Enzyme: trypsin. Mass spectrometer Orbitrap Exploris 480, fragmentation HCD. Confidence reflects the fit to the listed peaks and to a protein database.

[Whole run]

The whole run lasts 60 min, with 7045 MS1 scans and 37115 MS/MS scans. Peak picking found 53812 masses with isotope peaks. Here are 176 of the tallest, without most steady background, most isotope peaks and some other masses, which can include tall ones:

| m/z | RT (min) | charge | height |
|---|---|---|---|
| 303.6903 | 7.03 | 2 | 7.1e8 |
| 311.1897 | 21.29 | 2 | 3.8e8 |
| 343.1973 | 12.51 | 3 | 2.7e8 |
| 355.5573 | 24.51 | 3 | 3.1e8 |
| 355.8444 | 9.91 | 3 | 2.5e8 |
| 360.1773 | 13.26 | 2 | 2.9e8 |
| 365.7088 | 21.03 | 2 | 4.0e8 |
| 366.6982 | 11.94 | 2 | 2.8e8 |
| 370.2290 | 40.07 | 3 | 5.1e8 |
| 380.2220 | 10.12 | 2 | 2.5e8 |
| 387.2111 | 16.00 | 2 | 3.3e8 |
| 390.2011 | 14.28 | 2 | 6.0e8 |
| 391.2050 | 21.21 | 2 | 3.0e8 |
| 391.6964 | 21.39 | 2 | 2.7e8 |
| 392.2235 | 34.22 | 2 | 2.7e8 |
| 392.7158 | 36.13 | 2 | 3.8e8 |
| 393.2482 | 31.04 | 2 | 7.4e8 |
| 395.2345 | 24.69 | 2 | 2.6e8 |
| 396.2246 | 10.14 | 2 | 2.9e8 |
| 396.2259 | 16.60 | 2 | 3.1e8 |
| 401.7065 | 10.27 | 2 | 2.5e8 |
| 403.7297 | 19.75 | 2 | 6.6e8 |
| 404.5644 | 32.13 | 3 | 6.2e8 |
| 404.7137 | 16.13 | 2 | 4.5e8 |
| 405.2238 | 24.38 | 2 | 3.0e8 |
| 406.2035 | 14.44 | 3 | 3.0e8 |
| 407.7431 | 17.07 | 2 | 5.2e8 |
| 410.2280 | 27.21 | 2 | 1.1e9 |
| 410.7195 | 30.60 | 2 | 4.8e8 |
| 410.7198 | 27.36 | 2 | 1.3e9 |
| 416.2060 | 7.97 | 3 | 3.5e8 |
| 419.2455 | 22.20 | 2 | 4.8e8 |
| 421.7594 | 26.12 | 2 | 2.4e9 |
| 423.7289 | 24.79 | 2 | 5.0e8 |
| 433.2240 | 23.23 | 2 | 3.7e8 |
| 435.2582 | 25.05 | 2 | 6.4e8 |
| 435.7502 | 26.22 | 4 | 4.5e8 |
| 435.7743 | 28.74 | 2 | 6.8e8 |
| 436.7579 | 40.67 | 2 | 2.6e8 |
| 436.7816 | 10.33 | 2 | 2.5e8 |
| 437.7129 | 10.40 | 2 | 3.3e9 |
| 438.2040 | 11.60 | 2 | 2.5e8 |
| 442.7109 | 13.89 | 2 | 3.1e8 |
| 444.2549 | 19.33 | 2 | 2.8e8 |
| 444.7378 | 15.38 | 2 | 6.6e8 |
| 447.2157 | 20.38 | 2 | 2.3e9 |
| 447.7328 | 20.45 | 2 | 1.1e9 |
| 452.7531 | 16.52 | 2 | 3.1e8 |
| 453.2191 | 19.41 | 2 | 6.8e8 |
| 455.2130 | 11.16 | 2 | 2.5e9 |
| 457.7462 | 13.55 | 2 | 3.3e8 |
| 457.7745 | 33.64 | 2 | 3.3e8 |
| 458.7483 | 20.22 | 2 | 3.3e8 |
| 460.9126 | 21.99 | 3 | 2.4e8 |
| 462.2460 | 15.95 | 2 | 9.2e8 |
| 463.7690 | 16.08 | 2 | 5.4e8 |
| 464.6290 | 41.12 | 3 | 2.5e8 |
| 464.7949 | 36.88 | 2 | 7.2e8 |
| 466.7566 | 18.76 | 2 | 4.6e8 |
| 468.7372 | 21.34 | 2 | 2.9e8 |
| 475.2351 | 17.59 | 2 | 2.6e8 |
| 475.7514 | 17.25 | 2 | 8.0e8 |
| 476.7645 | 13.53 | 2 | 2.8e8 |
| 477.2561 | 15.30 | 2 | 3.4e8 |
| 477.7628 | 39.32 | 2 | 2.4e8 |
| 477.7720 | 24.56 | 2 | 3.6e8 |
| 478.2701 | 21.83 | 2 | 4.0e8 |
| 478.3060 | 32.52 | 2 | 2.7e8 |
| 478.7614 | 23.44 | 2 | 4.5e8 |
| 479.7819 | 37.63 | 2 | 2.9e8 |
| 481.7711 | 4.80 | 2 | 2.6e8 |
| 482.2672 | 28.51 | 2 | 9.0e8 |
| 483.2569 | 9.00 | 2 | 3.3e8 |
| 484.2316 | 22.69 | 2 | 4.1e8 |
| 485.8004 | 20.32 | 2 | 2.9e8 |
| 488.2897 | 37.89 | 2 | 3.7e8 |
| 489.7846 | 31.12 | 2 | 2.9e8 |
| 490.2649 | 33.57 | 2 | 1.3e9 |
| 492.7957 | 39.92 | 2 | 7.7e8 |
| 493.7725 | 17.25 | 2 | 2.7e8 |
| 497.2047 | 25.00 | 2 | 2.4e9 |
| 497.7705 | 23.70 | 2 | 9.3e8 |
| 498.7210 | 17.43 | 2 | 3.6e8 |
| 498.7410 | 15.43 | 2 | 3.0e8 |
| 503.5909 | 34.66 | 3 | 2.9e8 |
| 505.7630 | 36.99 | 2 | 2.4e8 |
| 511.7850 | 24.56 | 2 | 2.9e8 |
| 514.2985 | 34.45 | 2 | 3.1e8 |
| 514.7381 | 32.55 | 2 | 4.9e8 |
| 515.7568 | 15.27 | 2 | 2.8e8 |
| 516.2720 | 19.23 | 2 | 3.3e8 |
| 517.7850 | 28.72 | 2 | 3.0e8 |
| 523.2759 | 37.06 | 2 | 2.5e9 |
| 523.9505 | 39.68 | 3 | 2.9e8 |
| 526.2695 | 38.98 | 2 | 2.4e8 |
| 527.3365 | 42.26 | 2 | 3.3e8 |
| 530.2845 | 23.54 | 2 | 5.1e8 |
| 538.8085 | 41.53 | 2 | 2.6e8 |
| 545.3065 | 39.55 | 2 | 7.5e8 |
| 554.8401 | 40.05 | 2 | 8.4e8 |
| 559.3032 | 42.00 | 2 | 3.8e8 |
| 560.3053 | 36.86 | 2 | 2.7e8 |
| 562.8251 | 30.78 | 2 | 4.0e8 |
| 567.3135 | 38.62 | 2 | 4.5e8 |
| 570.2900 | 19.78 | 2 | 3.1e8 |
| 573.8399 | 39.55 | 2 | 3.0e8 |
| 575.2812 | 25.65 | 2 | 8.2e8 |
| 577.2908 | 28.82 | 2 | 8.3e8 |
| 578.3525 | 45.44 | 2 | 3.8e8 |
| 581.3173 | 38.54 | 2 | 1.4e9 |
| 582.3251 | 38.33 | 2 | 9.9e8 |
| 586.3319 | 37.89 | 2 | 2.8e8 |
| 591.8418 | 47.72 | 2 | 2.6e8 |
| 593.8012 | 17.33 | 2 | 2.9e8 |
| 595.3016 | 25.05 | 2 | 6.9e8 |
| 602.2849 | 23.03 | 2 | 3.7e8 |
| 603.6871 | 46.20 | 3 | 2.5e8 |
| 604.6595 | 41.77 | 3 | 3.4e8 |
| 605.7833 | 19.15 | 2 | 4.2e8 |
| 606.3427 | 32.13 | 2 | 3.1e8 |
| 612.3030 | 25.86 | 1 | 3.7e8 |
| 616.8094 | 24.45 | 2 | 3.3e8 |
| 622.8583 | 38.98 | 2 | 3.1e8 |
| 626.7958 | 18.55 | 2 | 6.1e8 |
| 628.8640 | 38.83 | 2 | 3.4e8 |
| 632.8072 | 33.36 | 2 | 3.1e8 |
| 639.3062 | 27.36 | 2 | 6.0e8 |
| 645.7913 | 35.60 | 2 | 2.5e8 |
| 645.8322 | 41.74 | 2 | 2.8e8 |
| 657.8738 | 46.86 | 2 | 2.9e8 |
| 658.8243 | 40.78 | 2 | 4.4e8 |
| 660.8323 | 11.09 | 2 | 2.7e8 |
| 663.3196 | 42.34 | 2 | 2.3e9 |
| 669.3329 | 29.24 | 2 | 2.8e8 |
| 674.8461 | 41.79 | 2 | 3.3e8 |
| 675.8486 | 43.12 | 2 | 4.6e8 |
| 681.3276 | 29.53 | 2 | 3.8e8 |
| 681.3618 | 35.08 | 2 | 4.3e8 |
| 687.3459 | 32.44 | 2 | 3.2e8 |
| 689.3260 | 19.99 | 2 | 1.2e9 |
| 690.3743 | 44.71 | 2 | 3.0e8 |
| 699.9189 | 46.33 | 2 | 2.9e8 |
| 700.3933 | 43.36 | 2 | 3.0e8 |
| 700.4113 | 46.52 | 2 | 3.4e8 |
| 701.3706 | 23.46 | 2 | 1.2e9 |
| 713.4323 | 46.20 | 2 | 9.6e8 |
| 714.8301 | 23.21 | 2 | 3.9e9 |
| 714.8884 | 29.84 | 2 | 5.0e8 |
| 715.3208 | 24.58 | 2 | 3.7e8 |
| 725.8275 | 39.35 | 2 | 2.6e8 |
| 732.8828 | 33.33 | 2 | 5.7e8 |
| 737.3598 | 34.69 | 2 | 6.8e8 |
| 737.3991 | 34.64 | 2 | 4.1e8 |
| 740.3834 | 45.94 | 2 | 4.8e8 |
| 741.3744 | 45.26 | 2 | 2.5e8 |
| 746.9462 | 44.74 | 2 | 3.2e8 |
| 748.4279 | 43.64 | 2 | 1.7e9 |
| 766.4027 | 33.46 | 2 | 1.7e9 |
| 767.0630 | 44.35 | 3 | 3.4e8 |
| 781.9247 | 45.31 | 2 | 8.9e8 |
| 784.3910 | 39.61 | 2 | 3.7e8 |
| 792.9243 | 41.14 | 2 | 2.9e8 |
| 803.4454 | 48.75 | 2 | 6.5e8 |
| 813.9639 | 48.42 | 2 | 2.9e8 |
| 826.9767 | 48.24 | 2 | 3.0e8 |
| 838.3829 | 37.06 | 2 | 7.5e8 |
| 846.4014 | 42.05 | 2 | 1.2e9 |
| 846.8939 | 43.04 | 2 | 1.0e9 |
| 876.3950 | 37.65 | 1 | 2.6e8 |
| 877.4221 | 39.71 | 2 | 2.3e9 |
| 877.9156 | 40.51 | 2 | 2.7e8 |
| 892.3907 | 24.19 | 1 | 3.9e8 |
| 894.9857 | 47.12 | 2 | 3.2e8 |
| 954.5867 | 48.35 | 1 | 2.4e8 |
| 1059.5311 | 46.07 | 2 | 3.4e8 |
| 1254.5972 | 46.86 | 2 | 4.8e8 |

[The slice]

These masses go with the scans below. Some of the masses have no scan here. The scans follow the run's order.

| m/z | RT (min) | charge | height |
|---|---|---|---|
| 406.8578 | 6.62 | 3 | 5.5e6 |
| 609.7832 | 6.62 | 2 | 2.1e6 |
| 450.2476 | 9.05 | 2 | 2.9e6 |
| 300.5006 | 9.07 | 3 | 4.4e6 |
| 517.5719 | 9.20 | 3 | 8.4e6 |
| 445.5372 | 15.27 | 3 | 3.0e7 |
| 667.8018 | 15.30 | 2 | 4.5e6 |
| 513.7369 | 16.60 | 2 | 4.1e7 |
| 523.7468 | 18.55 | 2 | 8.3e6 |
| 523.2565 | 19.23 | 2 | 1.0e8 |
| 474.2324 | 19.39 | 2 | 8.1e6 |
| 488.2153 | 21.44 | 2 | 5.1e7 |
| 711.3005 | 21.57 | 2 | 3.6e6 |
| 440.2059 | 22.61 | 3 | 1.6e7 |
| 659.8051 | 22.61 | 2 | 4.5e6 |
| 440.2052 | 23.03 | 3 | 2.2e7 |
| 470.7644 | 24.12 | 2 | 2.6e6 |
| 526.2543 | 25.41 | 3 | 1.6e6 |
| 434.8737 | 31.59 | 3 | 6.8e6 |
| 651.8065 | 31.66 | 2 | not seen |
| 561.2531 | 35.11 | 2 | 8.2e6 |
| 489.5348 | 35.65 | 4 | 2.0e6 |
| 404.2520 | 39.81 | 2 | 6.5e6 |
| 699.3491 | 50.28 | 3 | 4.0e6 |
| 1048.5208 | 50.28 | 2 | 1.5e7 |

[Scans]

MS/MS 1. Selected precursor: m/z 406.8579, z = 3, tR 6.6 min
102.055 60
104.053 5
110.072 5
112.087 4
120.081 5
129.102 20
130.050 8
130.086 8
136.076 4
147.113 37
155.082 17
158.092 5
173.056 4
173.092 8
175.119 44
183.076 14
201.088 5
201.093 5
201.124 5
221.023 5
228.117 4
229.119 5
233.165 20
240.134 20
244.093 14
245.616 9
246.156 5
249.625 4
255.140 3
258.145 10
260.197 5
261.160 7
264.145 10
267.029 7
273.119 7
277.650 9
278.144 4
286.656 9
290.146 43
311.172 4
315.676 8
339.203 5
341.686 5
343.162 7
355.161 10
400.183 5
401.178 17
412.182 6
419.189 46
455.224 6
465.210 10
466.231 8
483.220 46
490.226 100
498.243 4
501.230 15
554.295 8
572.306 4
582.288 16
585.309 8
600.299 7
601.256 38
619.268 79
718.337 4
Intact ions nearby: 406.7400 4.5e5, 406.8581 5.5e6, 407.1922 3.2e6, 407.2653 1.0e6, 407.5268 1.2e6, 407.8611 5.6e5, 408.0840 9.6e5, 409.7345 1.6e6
Interpretation: EKDGAVEAEDR, very high
Peaks accounted for: 175.119 is y1, 290.146 is y2, 419.189 is y3, 490.226 is y4, 245.616 is y4(2+), 619.268 is y5, 718.337 is y6, 258.145 is b2, 501.230 is b5, 600.299 is b6, 465.210 is b9(2+), 158.092 is y1-17, 273.119 is y2-17, 401.178 is y3-18, 201.093 is y3-18(2+), 601.256 is y5-18, 240.134 is b2-18, 355.161 is b3-18, 412.182 is b4-18, 483.220 is b5-18, 582.288 is b6-18, 102.055 is a1, 572.306 is a6, 173.056 is int. DG, 173.092 is int. EA-28, 183.076 is int. EA-18, 201.088 is int. EA, 201.124 is int. VE-28, 229.119 is int. VE, 244.093 is int. DGA, 343.162 is int. DGAV, 112.087 is immonium R-17

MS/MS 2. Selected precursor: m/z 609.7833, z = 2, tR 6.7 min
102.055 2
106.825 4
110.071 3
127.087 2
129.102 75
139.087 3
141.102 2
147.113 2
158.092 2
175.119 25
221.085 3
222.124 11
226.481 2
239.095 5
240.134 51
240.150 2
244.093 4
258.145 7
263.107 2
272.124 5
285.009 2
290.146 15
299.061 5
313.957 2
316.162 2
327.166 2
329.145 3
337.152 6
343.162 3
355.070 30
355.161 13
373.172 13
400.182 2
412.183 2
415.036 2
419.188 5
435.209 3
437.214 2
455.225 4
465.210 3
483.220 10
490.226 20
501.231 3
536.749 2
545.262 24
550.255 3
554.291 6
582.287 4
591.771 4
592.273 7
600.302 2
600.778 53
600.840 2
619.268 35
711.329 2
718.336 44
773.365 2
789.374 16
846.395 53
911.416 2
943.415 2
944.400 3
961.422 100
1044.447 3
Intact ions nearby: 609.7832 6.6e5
The same neutral mass as scan 1, in a different charge state and at about the same time. Shared peaks include scan 1's b6, b9(2+), y1, y2, y3, y4, y5 and y6.
Interpretation: EKDGAVEAEDR, very high
Peaks accounted for: 175.119 is y1, 290.146 is y2, 419.188 is y3, 490.226 is y4, 619.268 is y5, 718.336 is y6, 789.374 is y7, 846.395 is y8, 961.422 is y9, 545.262 is y10(2+), 258.145 is b2, 373.172 is b3, 501.231 is b5, 600.302 is b6, 465.210 is b9(2+), 1044.447 is b10, 158.092 is y1-17, 943.415 is y9-18, 944.400 is y9-17, 536.749 is y10-17(2+), 240.134 is b2-18, 355.161 is b3-18, 412.183 is b4-18, 483.220 is b5-18, 582.287 is b6-18, 711.329 is b7-18, 911.416 is b9-18, 102.055 is a1, 600.778 is parent-18(2+), 244.093 is int. DGA, 343.162 is int. DGAV

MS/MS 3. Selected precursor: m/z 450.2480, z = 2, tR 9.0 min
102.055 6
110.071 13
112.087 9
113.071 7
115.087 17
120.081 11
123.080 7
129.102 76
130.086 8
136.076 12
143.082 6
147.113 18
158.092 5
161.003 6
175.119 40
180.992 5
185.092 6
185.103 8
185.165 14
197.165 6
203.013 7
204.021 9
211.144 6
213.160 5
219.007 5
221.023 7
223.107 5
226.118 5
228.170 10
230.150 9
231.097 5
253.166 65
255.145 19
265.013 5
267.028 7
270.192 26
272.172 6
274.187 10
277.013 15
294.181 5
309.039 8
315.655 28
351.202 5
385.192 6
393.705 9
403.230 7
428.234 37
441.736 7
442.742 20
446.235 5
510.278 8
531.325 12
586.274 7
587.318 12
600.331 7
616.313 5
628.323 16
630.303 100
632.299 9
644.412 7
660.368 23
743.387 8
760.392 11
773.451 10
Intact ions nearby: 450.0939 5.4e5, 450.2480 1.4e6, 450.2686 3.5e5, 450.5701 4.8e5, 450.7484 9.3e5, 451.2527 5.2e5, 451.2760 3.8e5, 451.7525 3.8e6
Interpretation: LRPC(+57.02)TPR, high
Peaks accounted for: 175.119 is y1, 272.172 is y2, 630.303 is y5, 315.655 is y5(2+), 393.705 is y6(2+), 270.192 is b2, 628.323 is b5, 158.092 is y1-17, 255.145 is y2-17, 385.192 is y6-17(2+), 253.166 is b2-17, 600.331 is a5, 441.736 is parent-17(2+), 112.087 is immonium R-17

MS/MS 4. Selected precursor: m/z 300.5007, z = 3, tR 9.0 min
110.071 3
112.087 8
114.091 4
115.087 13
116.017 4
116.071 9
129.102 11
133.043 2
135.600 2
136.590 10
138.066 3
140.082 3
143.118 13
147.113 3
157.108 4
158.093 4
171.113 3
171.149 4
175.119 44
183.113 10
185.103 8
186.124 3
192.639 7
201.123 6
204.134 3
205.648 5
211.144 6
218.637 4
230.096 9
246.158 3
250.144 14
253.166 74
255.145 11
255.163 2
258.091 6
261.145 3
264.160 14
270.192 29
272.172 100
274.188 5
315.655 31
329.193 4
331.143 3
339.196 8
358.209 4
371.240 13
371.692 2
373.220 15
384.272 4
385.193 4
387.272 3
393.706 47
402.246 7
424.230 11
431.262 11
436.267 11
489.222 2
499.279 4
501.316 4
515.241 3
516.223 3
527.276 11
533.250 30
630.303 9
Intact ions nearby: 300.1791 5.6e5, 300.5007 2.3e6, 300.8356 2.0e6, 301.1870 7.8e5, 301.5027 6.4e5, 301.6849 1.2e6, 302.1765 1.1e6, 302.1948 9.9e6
Same neutral mass as scan 3, in a different charge state and at about the same time. Recurring here: scan 3's b2, y1, y2, y5, y5(2+) and y6(2+).
Interpretation: LRPC(+57.02)TPR, very high
Peaks accounted for: 175.119 is y1, 272.172 is y2, 136.590 is y2(2+), 373.220 is y3, 533.250 is y4, 630.303 is y5, 315.655 is y5(2+), 393.706 is y6(2+), 270.192 is b2, 135.600 is b2(2+), 527.276 is b4, 157.108 is y1-18, 158.093 is y1-17, 255.145 is y2-17, 515.241 is y4-18, 516.223 is y4-17, 385.193 is y6-17(2+), 253.166 is b2-17, 499.279 is a4, 230.096 is int. PC(+57.02)-28, 258.091 is int. PC(+57.02), 112.087 is immonium R-17, 133.043 is immonium C(cam)

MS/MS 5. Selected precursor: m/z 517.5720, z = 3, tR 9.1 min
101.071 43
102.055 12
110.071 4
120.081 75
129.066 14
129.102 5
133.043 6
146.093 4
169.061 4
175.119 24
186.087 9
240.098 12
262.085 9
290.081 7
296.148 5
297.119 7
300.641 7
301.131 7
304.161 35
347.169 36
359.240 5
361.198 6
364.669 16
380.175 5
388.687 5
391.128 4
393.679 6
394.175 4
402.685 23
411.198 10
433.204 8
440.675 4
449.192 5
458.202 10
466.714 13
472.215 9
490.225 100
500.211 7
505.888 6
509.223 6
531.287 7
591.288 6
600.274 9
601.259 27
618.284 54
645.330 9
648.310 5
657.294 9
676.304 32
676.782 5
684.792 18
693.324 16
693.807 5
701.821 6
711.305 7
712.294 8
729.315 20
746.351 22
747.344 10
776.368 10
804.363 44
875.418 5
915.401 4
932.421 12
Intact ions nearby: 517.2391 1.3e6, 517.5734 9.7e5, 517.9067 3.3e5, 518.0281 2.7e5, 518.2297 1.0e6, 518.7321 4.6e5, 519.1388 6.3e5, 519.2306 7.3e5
Interpretation: unknown

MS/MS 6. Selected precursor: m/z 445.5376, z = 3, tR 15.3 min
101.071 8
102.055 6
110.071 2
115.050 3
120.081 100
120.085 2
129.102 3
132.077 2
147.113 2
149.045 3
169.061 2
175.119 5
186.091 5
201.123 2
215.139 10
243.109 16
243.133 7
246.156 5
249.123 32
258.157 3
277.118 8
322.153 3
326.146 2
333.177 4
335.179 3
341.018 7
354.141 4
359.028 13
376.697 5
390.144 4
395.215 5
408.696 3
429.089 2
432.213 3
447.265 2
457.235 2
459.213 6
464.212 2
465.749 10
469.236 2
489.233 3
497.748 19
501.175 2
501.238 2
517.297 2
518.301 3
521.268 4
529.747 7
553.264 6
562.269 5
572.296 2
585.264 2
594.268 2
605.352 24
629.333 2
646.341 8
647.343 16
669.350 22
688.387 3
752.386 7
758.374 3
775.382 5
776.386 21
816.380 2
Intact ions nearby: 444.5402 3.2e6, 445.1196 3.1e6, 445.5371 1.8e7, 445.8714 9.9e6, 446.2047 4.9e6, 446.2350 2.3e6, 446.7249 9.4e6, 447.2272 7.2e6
Interpretation: FEGGQM(+15.99)PLHM(+15.99)R, very high
Peaks accounted for: 175.119 is y1, 322.153 is y2, 459.213 is y3, 572.296 is y4, 669.350 is y5, 335.179 is y5(2+), 816.380 is y6, 408.696 is y6(2+), 501.238 is y8(2+), 529.747 is y9(2+), 594.268 is y10(2+), 277.118 is b2, 258.157 is y2-64, 395.215 is y3-64, 605.352 is y5-64, 752.386 is y6-64, 376.697 is y6-64(2+), 464.212 is y7-17(2+), 469.236 is y8-64(2+), 497.748 is y9-64(2+), 562.269 is y10-64(2+), 585.264 is y10-18(2+), 249.123 is a2, 115.050 is int. GG, 243.109 is int. GGQ, 390.144 is int. GGQM(+15.99), 101.071 is immonium Q, 102.055 is immonium E, 110.071 is immonium H, 120.081 is immonium F

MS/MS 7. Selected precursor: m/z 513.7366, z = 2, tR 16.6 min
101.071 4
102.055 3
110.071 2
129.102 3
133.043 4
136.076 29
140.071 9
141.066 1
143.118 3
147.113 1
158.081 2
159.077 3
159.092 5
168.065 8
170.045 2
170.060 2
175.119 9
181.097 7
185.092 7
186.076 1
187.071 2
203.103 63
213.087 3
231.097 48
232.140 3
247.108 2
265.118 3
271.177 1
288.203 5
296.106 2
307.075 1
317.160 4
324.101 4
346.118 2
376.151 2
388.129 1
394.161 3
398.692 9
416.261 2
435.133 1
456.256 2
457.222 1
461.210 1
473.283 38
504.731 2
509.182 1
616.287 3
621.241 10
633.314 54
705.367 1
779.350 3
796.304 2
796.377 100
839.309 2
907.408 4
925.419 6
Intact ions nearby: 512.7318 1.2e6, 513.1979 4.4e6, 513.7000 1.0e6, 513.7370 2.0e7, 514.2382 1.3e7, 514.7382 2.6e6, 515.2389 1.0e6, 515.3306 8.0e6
Interpretation: TEYC(+57.02)GQLR, very high
Peaks accounted for: 175.119 is y1, 288.203 is y2, 416.261 is y3, 473.283 is y4, 633.314 is y5, 317.160 is y5(2+), 796.377 is y6, 398.692 is y6(2+), 925.419 is y7, 231.097 is b2, 394.161 is b3, 271.177 is y2-17, 456.256 is y4-17, 616.287 is y5-17, 779.350 is y6-17, 907.408 is y7-18, 213.087 is b2-18, 376.151 is b3-18, 203.103 is a2, 504.731 is parent-18(2+), 296.106 is int. YC(+57.02)-28, 324.101 is int. YC(+57.02), 346.118 is int. C(+57.02)GQ, 509.182 is int. YC(+57.02)GQ, 101.071 is immonium Q, 102.055 is immonium E, 133.043 is immonium C(cam), 136.076 is immonium Y

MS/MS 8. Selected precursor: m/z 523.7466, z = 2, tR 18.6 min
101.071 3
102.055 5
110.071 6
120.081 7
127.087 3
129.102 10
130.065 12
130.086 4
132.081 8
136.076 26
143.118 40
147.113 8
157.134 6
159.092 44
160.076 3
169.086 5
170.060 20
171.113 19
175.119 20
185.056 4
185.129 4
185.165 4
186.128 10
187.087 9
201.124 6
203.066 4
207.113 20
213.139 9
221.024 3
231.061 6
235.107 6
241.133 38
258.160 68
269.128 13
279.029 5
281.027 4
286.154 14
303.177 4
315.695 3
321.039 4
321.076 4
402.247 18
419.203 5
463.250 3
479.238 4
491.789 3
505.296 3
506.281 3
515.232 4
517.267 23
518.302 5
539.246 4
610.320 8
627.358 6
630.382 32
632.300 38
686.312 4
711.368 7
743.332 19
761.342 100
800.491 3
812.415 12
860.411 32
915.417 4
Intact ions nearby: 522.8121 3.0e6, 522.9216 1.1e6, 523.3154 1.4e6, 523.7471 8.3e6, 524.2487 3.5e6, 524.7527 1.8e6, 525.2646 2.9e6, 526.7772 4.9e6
Interpretation: WVEN(+0.98)DVQR, very high
Peaks accounted for: 175.119 is y1, 303.177 is y2, 402.247 is y3, 632.300 is y5, 761.342 is y6, 860.411 is y7, 286.154 is b2, 743.332 is y6-18, 258.160 is a2, 515.232 is parent-17(2+), 203.066 is int. N(+0.98)D-28, 231.061 is int. N(+0.98)D, 101.071 is immonium Q, 102.055 is immonium E, 159.092 is immonium W

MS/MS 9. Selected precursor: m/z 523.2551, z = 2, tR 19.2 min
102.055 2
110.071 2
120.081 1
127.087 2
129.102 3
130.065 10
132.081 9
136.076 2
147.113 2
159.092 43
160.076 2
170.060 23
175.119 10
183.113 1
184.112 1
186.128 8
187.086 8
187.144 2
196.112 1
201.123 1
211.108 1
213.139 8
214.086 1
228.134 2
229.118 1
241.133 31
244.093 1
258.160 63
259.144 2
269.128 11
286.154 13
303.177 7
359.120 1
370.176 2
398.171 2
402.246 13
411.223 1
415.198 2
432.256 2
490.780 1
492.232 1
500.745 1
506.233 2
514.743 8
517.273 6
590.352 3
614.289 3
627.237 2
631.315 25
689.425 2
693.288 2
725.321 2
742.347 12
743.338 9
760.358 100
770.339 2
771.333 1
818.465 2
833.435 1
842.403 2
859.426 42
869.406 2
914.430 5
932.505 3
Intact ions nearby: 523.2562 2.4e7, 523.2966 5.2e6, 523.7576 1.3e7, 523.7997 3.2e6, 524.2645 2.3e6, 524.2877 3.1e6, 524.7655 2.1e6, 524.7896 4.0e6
Compared with scan 8, this peptide measures about 0.98 Da lighter. Shared peaks include scan 8's b2, y1, y2 and y3. Moved by the same mass: scan 8's y5 to 631.315, y6 to 760.358, y7 to 859.426.
Interpretation: WVENDVQR, very high
Peaks accounted for: 175.119 is y1, 303.177 is y2, 402.246 is y3, 517.273 is y4, 631.315 is y5, 760.358 is y6, 859.426 is y7, 286.154 is b2, 415.198 is b3, 743.338 is b6, 614.289 is y5-17, 742.347 is y6-18, 842.403 is y7-17, 627.237 is b5-17, 725.321 is b6-18, 258.160 is a2, 514.743 is parent-17(2+), 201.123 is int. VE-28, 211.108 is int. VE-18, 228.134 is int. VQ, 229.118 is int. VE, 244.093 is int. EN, 359.120 is int. END, 102.055 is immonium E, 159.092 is immonium W

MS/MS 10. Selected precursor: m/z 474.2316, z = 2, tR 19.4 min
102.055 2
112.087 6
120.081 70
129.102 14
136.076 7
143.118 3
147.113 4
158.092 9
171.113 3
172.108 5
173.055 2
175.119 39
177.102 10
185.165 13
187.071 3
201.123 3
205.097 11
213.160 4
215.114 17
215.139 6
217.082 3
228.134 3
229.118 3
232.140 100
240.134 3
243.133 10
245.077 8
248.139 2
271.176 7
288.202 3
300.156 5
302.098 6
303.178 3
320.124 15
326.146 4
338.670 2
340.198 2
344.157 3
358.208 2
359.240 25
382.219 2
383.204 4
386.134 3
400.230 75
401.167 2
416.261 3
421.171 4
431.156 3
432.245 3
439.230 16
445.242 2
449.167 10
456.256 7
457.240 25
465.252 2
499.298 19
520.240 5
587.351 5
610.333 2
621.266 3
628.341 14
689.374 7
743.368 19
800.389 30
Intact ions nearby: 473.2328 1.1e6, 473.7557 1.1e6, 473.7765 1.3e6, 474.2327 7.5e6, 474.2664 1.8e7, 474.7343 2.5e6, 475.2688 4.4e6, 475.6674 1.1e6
Interpretation: FGDEVPAGR, very high
Peaks accounted for: 175.119 is y1, 232.140 is y2, 303.178 is y3, 400.230 is y4, 499.298 is y5, 628.341 is y6, 743.368 is y7, 800.389 is y8, 205.097 is b2, 320.124 is b3, 449.167 is b4, 158.092 is y1-17, 215.114 is y2-17, 382.219 is y4-18, 383.204 is y4-17, 610.333 is y6-18, 431.156 is b4-18, 177.102 is a2, 421.171 is a4, 173.055 is int. GD, 201.123 is int. EV-28, 217.082 is int. DE-28, 229.118 is int. EV, 245.077 is int. DE, 302.098 is int. GDE, 401.167 is int. GDEV, 102.055 is immonium E, 112.087 is immonium R-17, 120.081 is immonium F

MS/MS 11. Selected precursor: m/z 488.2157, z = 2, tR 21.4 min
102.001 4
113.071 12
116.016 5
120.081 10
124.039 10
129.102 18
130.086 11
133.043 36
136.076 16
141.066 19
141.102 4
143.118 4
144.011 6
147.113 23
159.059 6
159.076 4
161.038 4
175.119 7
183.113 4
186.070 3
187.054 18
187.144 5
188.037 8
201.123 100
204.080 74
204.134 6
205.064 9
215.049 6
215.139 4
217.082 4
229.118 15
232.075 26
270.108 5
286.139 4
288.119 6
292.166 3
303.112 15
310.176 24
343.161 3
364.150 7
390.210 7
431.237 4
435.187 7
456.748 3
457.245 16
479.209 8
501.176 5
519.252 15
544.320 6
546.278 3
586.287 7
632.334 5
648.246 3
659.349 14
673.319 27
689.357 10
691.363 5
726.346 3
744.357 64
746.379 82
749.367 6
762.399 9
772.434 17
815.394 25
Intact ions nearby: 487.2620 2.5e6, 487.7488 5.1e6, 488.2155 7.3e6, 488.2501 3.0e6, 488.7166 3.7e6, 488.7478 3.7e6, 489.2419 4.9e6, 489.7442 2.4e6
Interpretation: C(+57.02)AASEFYK, very high
Peaks accounted for: 147.113 is y1, 310.176 is y2, 457.245 is y3, 586.287 is y4, 673.319 is y5, 744.357 is y6, 815.394 is y7, 232.075 is b2, 303.112 is b3, 129.102 is y1-18, 130.086 is y1-17, 292.166 is y2-18, 726.346 is y6-18, 501.176 is b5-18, 648.246 is b6-18, 133.043 is a1, 204.080 is a2, 479.209 is parent-18(2+), 141.066 is int. AS-18, 159.076 is int. AS, 217.082 is int. SE, 270.108 is int. ASE-18, 288.119 is int. ASE, 364.150 is int. SEF, 435.187 is int. ASEF, 120.081 is immonium F, 136.076 is immonium Y

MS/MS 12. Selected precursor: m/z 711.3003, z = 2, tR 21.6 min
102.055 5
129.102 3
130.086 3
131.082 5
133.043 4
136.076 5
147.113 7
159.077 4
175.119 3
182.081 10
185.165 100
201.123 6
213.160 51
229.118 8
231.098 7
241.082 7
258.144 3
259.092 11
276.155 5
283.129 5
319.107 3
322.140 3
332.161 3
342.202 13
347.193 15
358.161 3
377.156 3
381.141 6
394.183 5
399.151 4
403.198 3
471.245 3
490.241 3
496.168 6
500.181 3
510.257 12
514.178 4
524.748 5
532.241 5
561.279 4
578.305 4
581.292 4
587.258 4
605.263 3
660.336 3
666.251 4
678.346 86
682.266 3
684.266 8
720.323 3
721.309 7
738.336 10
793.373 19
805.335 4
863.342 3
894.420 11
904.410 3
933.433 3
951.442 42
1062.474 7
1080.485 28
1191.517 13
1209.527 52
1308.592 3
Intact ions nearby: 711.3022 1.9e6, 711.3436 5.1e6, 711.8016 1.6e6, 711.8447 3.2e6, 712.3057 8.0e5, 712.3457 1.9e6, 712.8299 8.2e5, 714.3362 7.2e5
Interpretation: QQHIAC(+57.02)PSC(+57.02)GTY, high
Peaks accounted for: 182.081 is y1, 283.129 is y2, 500.181 is y4, 684.266 is y6, 394.183 is b3, 578.305 is b5, 738.336 is b6, 322.140 is y3-18, 666.251 is y6-18, 377.156 is b3-17, 490.241 is b4-17, 561.279 is b5-17, 720.323 is b6-18, 721.309 is b6-17, 904.410 is b8-18, 133.043 is immonium C(cam), 136.076 is immonium Y

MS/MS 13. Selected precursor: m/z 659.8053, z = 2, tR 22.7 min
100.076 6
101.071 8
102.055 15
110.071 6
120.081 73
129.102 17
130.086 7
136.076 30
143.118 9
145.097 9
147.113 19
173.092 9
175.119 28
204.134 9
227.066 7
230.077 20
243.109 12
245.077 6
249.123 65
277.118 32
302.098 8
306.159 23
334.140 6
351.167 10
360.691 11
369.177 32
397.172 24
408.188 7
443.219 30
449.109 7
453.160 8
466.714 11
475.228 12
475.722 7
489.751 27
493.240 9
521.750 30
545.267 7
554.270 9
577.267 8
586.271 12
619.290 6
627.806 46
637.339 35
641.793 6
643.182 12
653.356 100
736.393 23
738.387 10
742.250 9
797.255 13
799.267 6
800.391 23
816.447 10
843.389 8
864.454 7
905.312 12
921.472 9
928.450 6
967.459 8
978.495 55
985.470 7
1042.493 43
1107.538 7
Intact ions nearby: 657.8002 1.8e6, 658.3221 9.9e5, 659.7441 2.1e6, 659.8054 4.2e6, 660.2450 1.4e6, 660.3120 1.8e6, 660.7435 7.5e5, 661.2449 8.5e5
Against scan 6, the neutral mass is about 15.99 Da lighter. The peaks in common include scan 6's b2 and y1. Moved by the same mass, divided by the ion's charge: scan 6's y2 to 306.159, y3 to 443.219, y5 to 653.356, y6 to 800.391, y8(2+) to 493.240.
Interpretation: FEGGQM(+15.99)PLHMR, very high
Peaks accounted for: 175.119 is y1, 306.159 is y2, 443.219 is y3, 653.356 is y5, 800.391 is y6, 928.450 is y7, 985.470 is y8, 493.240 is y8(2+), 1042.493 is y9, 521.750 is y9(2+), 586.271 is y10(2+), 277.118 is b2, 334.140 is b3, 736.393 is y6-64, 864.454 is y7-64, 921.472 is y8-64, 978.495 is y9-64, 489.751 is y9-64(2+), 1107.538 is y10-64, 554.270 is y10-64(2+), 577.267 is y10-18(2+), 249.123 is a2, 627.806 is parent-64(2+), 243.109 is int. GGQ, 101.071 is immonium Q, 102.055 is immonium E, 110.071 is immonium H, 120.081 is immonium F

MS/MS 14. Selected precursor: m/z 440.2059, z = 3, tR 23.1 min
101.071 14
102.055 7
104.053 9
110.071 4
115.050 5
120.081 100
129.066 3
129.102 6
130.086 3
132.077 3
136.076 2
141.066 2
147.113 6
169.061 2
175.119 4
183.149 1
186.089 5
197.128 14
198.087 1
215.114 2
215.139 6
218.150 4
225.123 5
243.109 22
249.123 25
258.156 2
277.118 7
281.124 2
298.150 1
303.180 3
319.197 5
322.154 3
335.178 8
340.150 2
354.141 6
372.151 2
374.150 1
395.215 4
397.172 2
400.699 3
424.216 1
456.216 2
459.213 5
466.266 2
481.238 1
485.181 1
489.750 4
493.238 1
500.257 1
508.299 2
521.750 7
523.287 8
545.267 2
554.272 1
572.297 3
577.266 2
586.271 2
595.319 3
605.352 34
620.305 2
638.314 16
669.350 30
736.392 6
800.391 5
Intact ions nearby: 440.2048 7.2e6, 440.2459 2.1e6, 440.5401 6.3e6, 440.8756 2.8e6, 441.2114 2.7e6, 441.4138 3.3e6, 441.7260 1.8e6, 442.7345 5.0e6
Same neutral mass as scan 13, in a different charge state and at about the same time. A modification may sit on another residue here, which would move the fragments between the two sites. Recurring here: that scan's b2, y1, y6, y8(2+), y9(2+) and y10(2+).
Interpretation: FEGGQMPLHM(+15.99)R, very high
Peaks accounted for: 175.119 is y1, 322.154 is y2, 459.213 is y3, 572.297 is y4, 669.350 is y5, 335.178 is y5(2+), 800.391 is y6, 400.699 is y6(2+), 493.238 is y8(2+), 521.750 is y9(2+), 586.271 is y10(2+), 277.118 is b2, 258.156 is y2-64, 395.215 is y3-64, 508.299 is y4-64, 605.352 is y5-64, 303.180 is y5-64(2+), 736.392 is y6-64, 456.216 is y7-17(2+), 489.750 is y9-64(2+), 554.272 is y10-64(2+), 577.266 is y10-18(2+), 249.123 is a2, 115.050 is int. GG, 186.089 is int. GQ, 243.109 is int. GGQ, 372.151 is int. EGGQ, 374.150 is int. GGQM, 101.071 is immonium Q, 102.055 is immonium E, 104.053 is immonium M, 110.071 is immonium H, 120.081 is immonium F

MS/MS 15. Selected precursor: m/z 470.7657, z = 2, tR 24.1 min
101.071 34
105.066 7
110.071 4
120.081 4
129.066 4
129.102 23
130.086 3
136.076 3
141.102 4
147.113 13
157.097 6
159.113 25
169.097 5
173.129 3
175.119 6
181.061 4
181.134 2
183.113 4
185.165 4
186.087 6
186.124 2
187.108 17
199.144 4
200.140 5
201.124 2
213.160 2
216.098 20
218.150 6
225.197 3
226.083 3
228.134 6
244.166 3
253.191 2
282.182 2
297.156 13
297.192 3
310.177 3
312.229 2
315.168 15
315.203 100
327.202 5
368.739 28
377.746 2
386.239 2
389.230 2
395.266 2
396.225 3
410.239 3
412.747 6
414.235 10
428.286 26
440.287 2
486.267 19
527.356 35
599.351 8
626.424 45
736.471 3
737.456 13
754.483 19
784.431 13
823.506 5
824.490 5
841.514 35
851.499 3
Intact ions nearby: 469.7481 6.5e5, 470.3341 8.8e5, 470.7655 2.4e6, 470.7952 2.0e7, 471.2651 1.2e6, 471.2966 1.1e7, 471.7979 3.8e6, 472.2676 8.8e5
Interpretation: GVGQLPVDR, high
Peaks accounted for: 175.119 is y1, 486.267 is y4, 599.351 is y5, 784.431 is y7, 157.097 is b2, 129.102 is a2, 186.124 is a3, 101.071 is immonium Q

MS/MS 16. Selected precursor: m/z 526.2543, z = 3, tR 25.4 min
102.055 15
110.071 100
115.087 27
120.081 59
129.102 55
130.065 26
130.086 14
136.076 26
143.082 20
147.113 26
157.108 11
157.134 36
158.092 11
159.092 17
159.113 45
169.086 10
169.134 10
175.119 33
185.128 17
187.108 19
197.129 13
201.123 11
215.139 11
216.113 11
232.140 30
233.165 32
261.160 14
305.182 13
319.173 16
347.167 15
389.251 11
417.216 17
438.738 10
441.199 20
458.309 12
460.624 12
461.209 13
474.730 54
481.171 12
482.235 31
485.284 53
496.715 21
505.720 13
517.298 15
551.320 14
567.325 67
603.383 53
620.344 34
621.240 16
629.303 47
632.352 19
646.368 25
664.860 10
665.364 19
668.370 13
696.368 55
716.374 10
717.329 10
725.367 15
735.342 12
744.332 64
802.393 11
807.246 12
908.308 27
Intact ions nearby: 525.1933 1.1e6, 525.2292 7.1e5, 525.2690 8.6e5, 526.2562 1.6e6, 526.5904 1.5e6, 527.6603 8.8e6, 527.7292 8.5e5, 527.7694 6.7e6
Interpretation: RPVVDEHDFYGSR, very high
Peaks accounted for: 175.119 is y1, 319.173 is y3, 482.235 is y4, 629.303 is y5, 744.332 is y6, 441.199 is y7(2+), 505.720 is y8(2+), 567.325 is b5, 696.368 is b6, 417.216 is b7(2+), 474.730 is b8(2+), 157.108 is y1-18, 158.092 is y1-17, 496.715 is y8-18(2+), 668.370 is a6, 169.134 is int. PV-28, 197.129 is int. PV, 102.055 is immonium E, 110.071 is immonium H, 120.081 is immonium F, 136.076 is immonium Y

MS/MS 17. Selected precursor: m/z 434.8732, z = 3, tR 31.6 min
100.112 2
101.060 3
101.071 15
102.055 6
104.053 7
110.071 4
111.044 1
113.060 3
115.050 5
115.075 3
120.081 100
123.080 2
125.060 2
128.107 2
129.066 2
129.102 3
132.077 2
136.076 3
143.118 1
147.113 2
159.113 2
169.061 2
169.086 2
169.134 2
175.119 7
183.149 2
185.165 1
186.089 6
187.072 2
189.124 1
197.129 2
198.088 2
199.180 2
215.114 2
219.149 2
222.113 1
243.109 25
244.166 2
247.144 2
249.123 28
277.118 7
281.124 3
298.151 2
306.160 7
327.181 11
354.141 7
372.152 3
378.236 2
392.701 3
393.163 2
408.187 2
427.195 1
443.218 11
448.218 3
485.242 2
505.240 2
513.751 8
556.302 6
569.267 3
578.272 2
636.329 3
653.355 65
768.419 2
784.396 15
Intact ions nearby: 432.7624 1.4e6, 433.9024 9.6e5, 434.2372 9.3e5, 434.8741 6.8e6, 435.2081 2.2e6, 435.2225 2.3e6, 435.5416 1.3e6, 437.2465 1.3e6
Against scan 14, this peptide measures about 16.00 Da lighter. Shared peaks include that scan's b2 and y1. Shifted by that mass, divided by the ion's charge: scan 14's y2 to 306.160, y3 to 443.218, y4 to 556.302, y5 to 653.355, y5(2+) to 327.181.
Interpretation: FEGGQMPLHMR, very high
Peaks accounted for: 175.119 is y1, 306.160 is y2, 443.218 is y3, 222.113 is y3(2+), 556.302 is y4, 653.355 is y5, 327.181 is y5(2+), 784.396 is y6, 392.701 is y6(2+), 485.242 is y8(2+), 513.751 is y9(2+), 578.272 is y10(2+), 277.118 is b2, 636.329 is y5-17, 448.218 is y7-17(2+), 505.240 is y9-17(2+), 569.267 is y10-18(2+), 249.123 is a2, 115.050 is int. GG, 169.061 is int. EG-18, 186.089 is int. GQ, 187.072 is int. EG, 243.109 is int. GGQ, 372.152 is int. EGGQ, 101.071 is immonium Q, 102.055 is immonium E, 104.053 is immonium M, 110.071 is immonium H, 120.081 is immonium F

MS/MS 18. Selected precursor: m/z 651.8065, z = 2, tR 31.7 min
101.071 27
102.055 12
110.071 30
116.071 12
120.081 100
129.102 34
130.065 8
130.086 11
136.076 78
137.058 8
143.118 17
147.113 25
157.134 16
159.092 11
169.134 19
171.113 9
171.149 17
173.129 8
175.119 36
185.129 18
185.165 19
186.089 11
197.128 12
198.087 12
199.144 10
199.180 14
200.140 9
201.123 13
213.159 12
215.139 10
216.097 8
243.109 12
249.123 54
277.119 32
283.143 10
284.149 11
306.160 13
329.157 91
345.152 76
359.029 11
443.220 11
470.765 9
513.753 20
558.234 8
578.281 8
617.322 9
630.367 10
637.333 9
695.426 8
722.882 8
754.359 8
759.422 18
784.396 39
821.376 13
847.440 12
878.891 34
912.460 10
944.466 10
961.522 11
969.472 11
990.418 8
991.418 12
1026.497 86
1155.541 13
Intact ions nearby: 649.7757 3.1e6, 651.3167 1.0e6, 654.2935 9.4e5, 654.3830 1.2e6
The same neutral mass as scan 17, in a different charge state and at about the same time. Shared peaks include scan 17's b2, y1, y2, y3, y6 and y9(2+).
Interpretation: FEGGQMPLHMR, very high
Peaks accounted for: 175.119 is y1, 306.160 is y2, 443.220 is y3, 784.396 is y6, 912.460 is y7, 969.472 is y8, 1026.497 is y9, 513.753 is y9(2+), 1155.541 is y10, 277.119 is b2, 249.123 is a2, 243.109 is int. GGQ, 101.071 is immonium Q, 102.055 is immonium E, 110.071 is immonium H, 120.081 is immonium F

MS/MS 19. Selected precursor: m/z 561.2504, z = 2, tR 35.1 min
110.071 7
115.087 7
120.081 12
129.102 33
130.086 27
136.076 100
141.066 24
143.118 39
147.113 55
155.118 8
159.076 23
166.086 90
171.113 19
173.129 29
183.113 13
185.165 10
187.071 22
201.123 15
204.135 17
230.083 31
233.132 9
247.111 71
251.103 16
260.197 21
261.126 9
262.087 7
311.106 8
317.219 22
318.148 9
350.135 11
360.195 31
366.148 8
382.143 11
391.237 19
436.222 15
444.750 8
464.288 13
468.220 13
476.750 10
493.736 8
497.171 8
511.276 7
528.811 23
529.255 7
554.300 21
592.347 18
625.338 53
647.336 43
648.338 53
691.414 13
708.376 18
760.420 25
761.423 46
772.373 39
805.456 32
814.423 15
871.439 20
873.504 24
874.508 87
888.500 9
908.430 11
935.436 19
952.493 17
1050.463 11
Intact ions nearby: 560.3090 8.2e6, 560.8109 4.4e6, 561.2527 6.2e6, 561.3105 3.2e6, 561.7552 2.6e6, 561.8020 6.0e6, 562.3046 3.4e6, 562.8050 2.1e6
Interpretation: ADYM(+15.99)AYMLK, high
Peaks accounted for: 147.113 is y1, 260.197 is y2, 391.237 is y3, 554.300 is y4, 625.338 is y5, 772.373 is y6, 935.436 is y7, 468.220 is y7(2+), 1050.463 is y8, 187.071 is b2, 350.135 is b3, 497.171 is b4, 129.102 is y1-18, 130.086 is y1-17, 708.376 is y6-64, 871.439 is y7-64, 436.222 is y7-64(2+), 159.076 is a2, 529.255 is parent-64(2+), 366.148 is int. AYM, 382.143 is int. YM(+15.99)A, 136.076 is immonium Y

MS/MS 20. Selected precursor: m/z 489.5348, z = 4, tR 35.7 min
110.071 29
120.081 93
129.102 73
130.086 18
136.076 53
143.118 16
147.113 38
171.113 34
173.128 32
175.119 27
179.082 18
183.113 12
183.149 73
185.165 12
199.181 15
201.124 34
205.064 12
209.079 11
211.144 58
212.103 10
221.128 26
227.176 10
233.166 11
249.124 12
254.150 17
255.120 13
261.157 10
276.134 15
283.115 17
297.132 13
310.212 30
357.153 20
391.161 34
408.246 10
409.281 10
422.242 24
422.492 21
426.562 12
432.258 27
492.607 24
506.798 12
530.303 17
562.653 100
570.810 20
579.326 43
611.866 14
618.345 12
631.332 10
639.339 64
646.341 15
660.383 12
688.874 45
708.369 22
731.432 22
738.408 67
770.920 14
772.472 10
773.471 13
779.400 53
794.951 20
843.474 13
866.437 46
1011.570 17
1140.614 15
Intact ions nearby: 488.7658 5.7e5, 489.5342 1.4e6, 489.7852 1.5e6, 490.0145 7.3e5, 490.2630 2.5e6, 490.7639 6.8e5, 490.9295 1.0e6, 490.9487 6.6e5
Interpretation: LGVPIVVHEANARPGLANK, very high
Peaks accounted for: 147.113 is y1, 261.157 is y2, 1011.570 is y10, 1140.614 is y11, 570.810 is y11(2+), 639.339 is y12(2+), 426.562 is y12(3+), 688.874 is y13(2+), 738.408 is y14(2+), 492.607 is y14(3+), 794.951 is y15(2+), 530.303 is y15(3+), 843.474 is y16(2+), 562.653 is y16(3+), 422.242 is y16(4+), 171.113 is b2, 129.102 is y1-18, 130.086 is y1-17, 143.118 is a2, 254.150 is int. GVP, 310.212 is int. VPI, 409.281 is int. VPIV, 110.071 is immonium H, 422.492 is y16(4+) M+1

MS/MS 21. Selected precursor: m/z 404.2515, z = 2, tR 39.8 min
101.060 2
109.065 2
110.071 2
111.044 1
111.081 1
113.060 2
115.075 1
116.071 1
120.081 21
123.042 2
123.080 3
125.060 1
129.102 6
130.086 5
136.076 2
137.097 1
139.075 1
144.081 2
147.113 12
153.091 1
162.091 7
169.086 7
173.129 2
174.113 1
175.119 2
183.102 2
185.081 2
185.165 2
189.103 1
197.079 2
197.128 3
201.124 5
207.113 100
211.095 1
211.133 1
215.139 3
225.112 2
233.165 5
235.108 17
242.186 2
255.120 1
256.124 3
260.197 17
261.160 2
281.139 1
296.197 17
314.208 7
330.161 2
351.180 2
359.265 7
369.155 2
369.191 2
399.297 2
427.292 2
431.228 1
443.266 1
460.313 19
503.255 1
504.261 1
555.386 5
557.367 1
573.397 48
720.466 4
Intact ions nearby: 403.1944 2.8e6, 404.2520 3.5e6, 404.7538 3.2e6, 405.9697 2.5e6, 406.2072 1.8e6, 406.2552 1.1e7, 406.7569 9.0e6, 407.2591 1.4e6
Interpretation: SFLTVIK, very high
Peaks accounted for: 147.113 is y1, 260.197 is y2, 359.265 is y3, 460.313 is y4, 573.397 is y5, 720.466 is y6, 235.108 is b2, 129.102 is y1-18, 130.086 is y1-17, 242.186 is y2-18, 555.386 is y5-18, 431.228 is b4-18, 207.113 is a2, 173.129 is int. TV-28, 197.128 is int. LT-18, 201.124 is int. TV, 215.139 is int. LT, 233.165 is int. FL-28, 261.160 is int. FL, 296.197 is int. LTV-18, 314.208 is int. LTV, 427.292 is int. LTVI, 120.081 is immonium F

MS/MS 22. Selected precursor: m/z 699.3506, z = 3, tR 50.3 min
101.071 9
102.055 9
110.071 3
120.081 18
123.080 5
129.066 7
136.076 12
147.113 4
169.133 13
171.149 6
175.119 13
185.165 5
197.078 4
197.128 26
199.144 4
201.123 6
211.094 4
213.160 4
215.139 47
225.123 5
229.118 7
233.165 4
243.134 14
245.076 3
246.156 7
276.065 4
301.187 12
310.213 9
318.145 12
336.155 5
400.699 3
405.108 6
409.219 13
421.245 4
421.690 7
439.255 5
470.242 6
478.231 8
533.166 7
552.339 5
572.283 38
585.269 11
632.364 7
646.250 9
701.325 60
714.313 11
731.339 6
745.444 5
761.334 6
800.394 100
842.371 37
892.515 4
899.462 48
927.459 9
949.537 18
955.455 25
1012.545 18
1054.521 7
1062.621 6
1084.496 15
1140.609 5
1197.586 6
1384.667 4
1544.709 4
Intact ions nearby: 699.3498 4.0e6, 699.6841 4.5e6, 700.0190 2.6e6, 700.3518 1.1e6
Interpretation: EIPVIC(+57.02)DEQLVVEYYAR, very high
Peaks accounted for: 175.119 is y1, 246.156 is y2, 409.219 is y3, 572.283 is y4, 701.325 is y5, 800.394 is y6, 400.699 is y6(2+), 899.462 is y7, 1012.545 is y8, 1140.609 is y9, 1384.667 is y11, 1544.709 is y12, 927.459 is y15(2+), 243.134 is b2, 439.255 is b4, 552.339 is b5, 1084.496 is b9, 1197.586 is b10, 225.123 is b2-18, 421.245 is b4-18, 102.055 is a1, 215.139 is a2, 169.133 is int. PV-28, 171.149 is int. VV-28, 185.165 is int. VI-28, 197.128 is int. PV, 199.144 is int. VV, 201.123 is int. VE-28, 213.160 is int. VI, 229.118 is int. VE, 245.076 is int. DE, 276.065 is int. C(+57.02)D, 310.213 is int. IPV, 405.108 is int. C(+57.02)DE, 470.242 is int. PVIC(+57.02), 533.166 is int. C(+57.02)DEQ, 585.269 is int. PVIC(+57.02)D, 714.313 is int. PVIC(+57.02)DE, 101.071 is immonium Q, 136.076 is immonium Y

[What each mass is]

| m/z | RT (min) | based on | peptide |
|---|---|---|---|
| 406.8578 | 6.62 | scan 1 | EKDGAVEAEDR |
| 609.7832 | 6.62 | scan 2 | EKDGAVEAEDR |
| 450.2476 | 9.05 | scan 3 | LRPC(+57.02)TPR |
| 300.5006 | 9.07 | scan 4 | LRPC(+57.02)TPR |
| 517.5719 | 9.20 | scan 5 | not assigned |
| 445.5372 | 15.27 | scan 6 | FEGGQM(+15.99)PLHM(+15.99)R |
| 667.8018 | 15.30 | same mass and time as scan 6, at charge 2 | FEGGQM(+15.99)PLHM(+15.99)R |
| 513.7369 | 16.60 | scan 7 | TEYC(+57.02)GQLR |
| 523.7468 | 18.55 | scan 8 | WVEN(+0.98)DVQR |
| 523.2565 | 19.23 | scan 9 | WVENDVQR |
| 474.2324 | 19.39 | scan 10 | FGDEVPAGR |
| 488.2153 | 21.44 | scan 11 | C(+57.02)AASEFYK |
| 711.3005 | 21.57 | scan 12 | QQHIAC(+57.02)PSC(+57.02)GTY |
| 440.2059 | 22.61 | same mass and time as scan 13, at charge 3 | FEGGQM(+15.99)PLHMR |
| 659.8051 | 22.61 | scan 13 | FEGGQM(+15.99)PLHMR |
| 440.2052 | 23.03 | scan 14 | FEGGQMPLHM(+15.99)R |
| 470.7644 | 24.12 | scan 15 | GVGQLPVDR |
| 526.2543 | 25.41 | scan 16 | RPVVDEHDFYGSR |
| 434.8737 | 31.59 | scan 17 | FEGGQMPLHMR |
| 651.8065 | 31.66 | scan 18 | FEGGQMPLHMR |
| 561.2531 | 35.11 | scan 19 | ADYM(+15.99)AYMLK |
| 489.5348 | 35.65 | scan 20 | LGVPIVVHEANARPGLANK |
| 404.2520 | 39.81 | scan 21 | SFLTVIK |
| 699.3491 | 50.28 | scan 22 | EIPVIC(+57.02)DEQLVVEYYAR |
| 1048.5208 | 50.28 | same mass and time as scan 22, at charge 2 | EIPVIC(+57.02)DEQLVVEYYAR |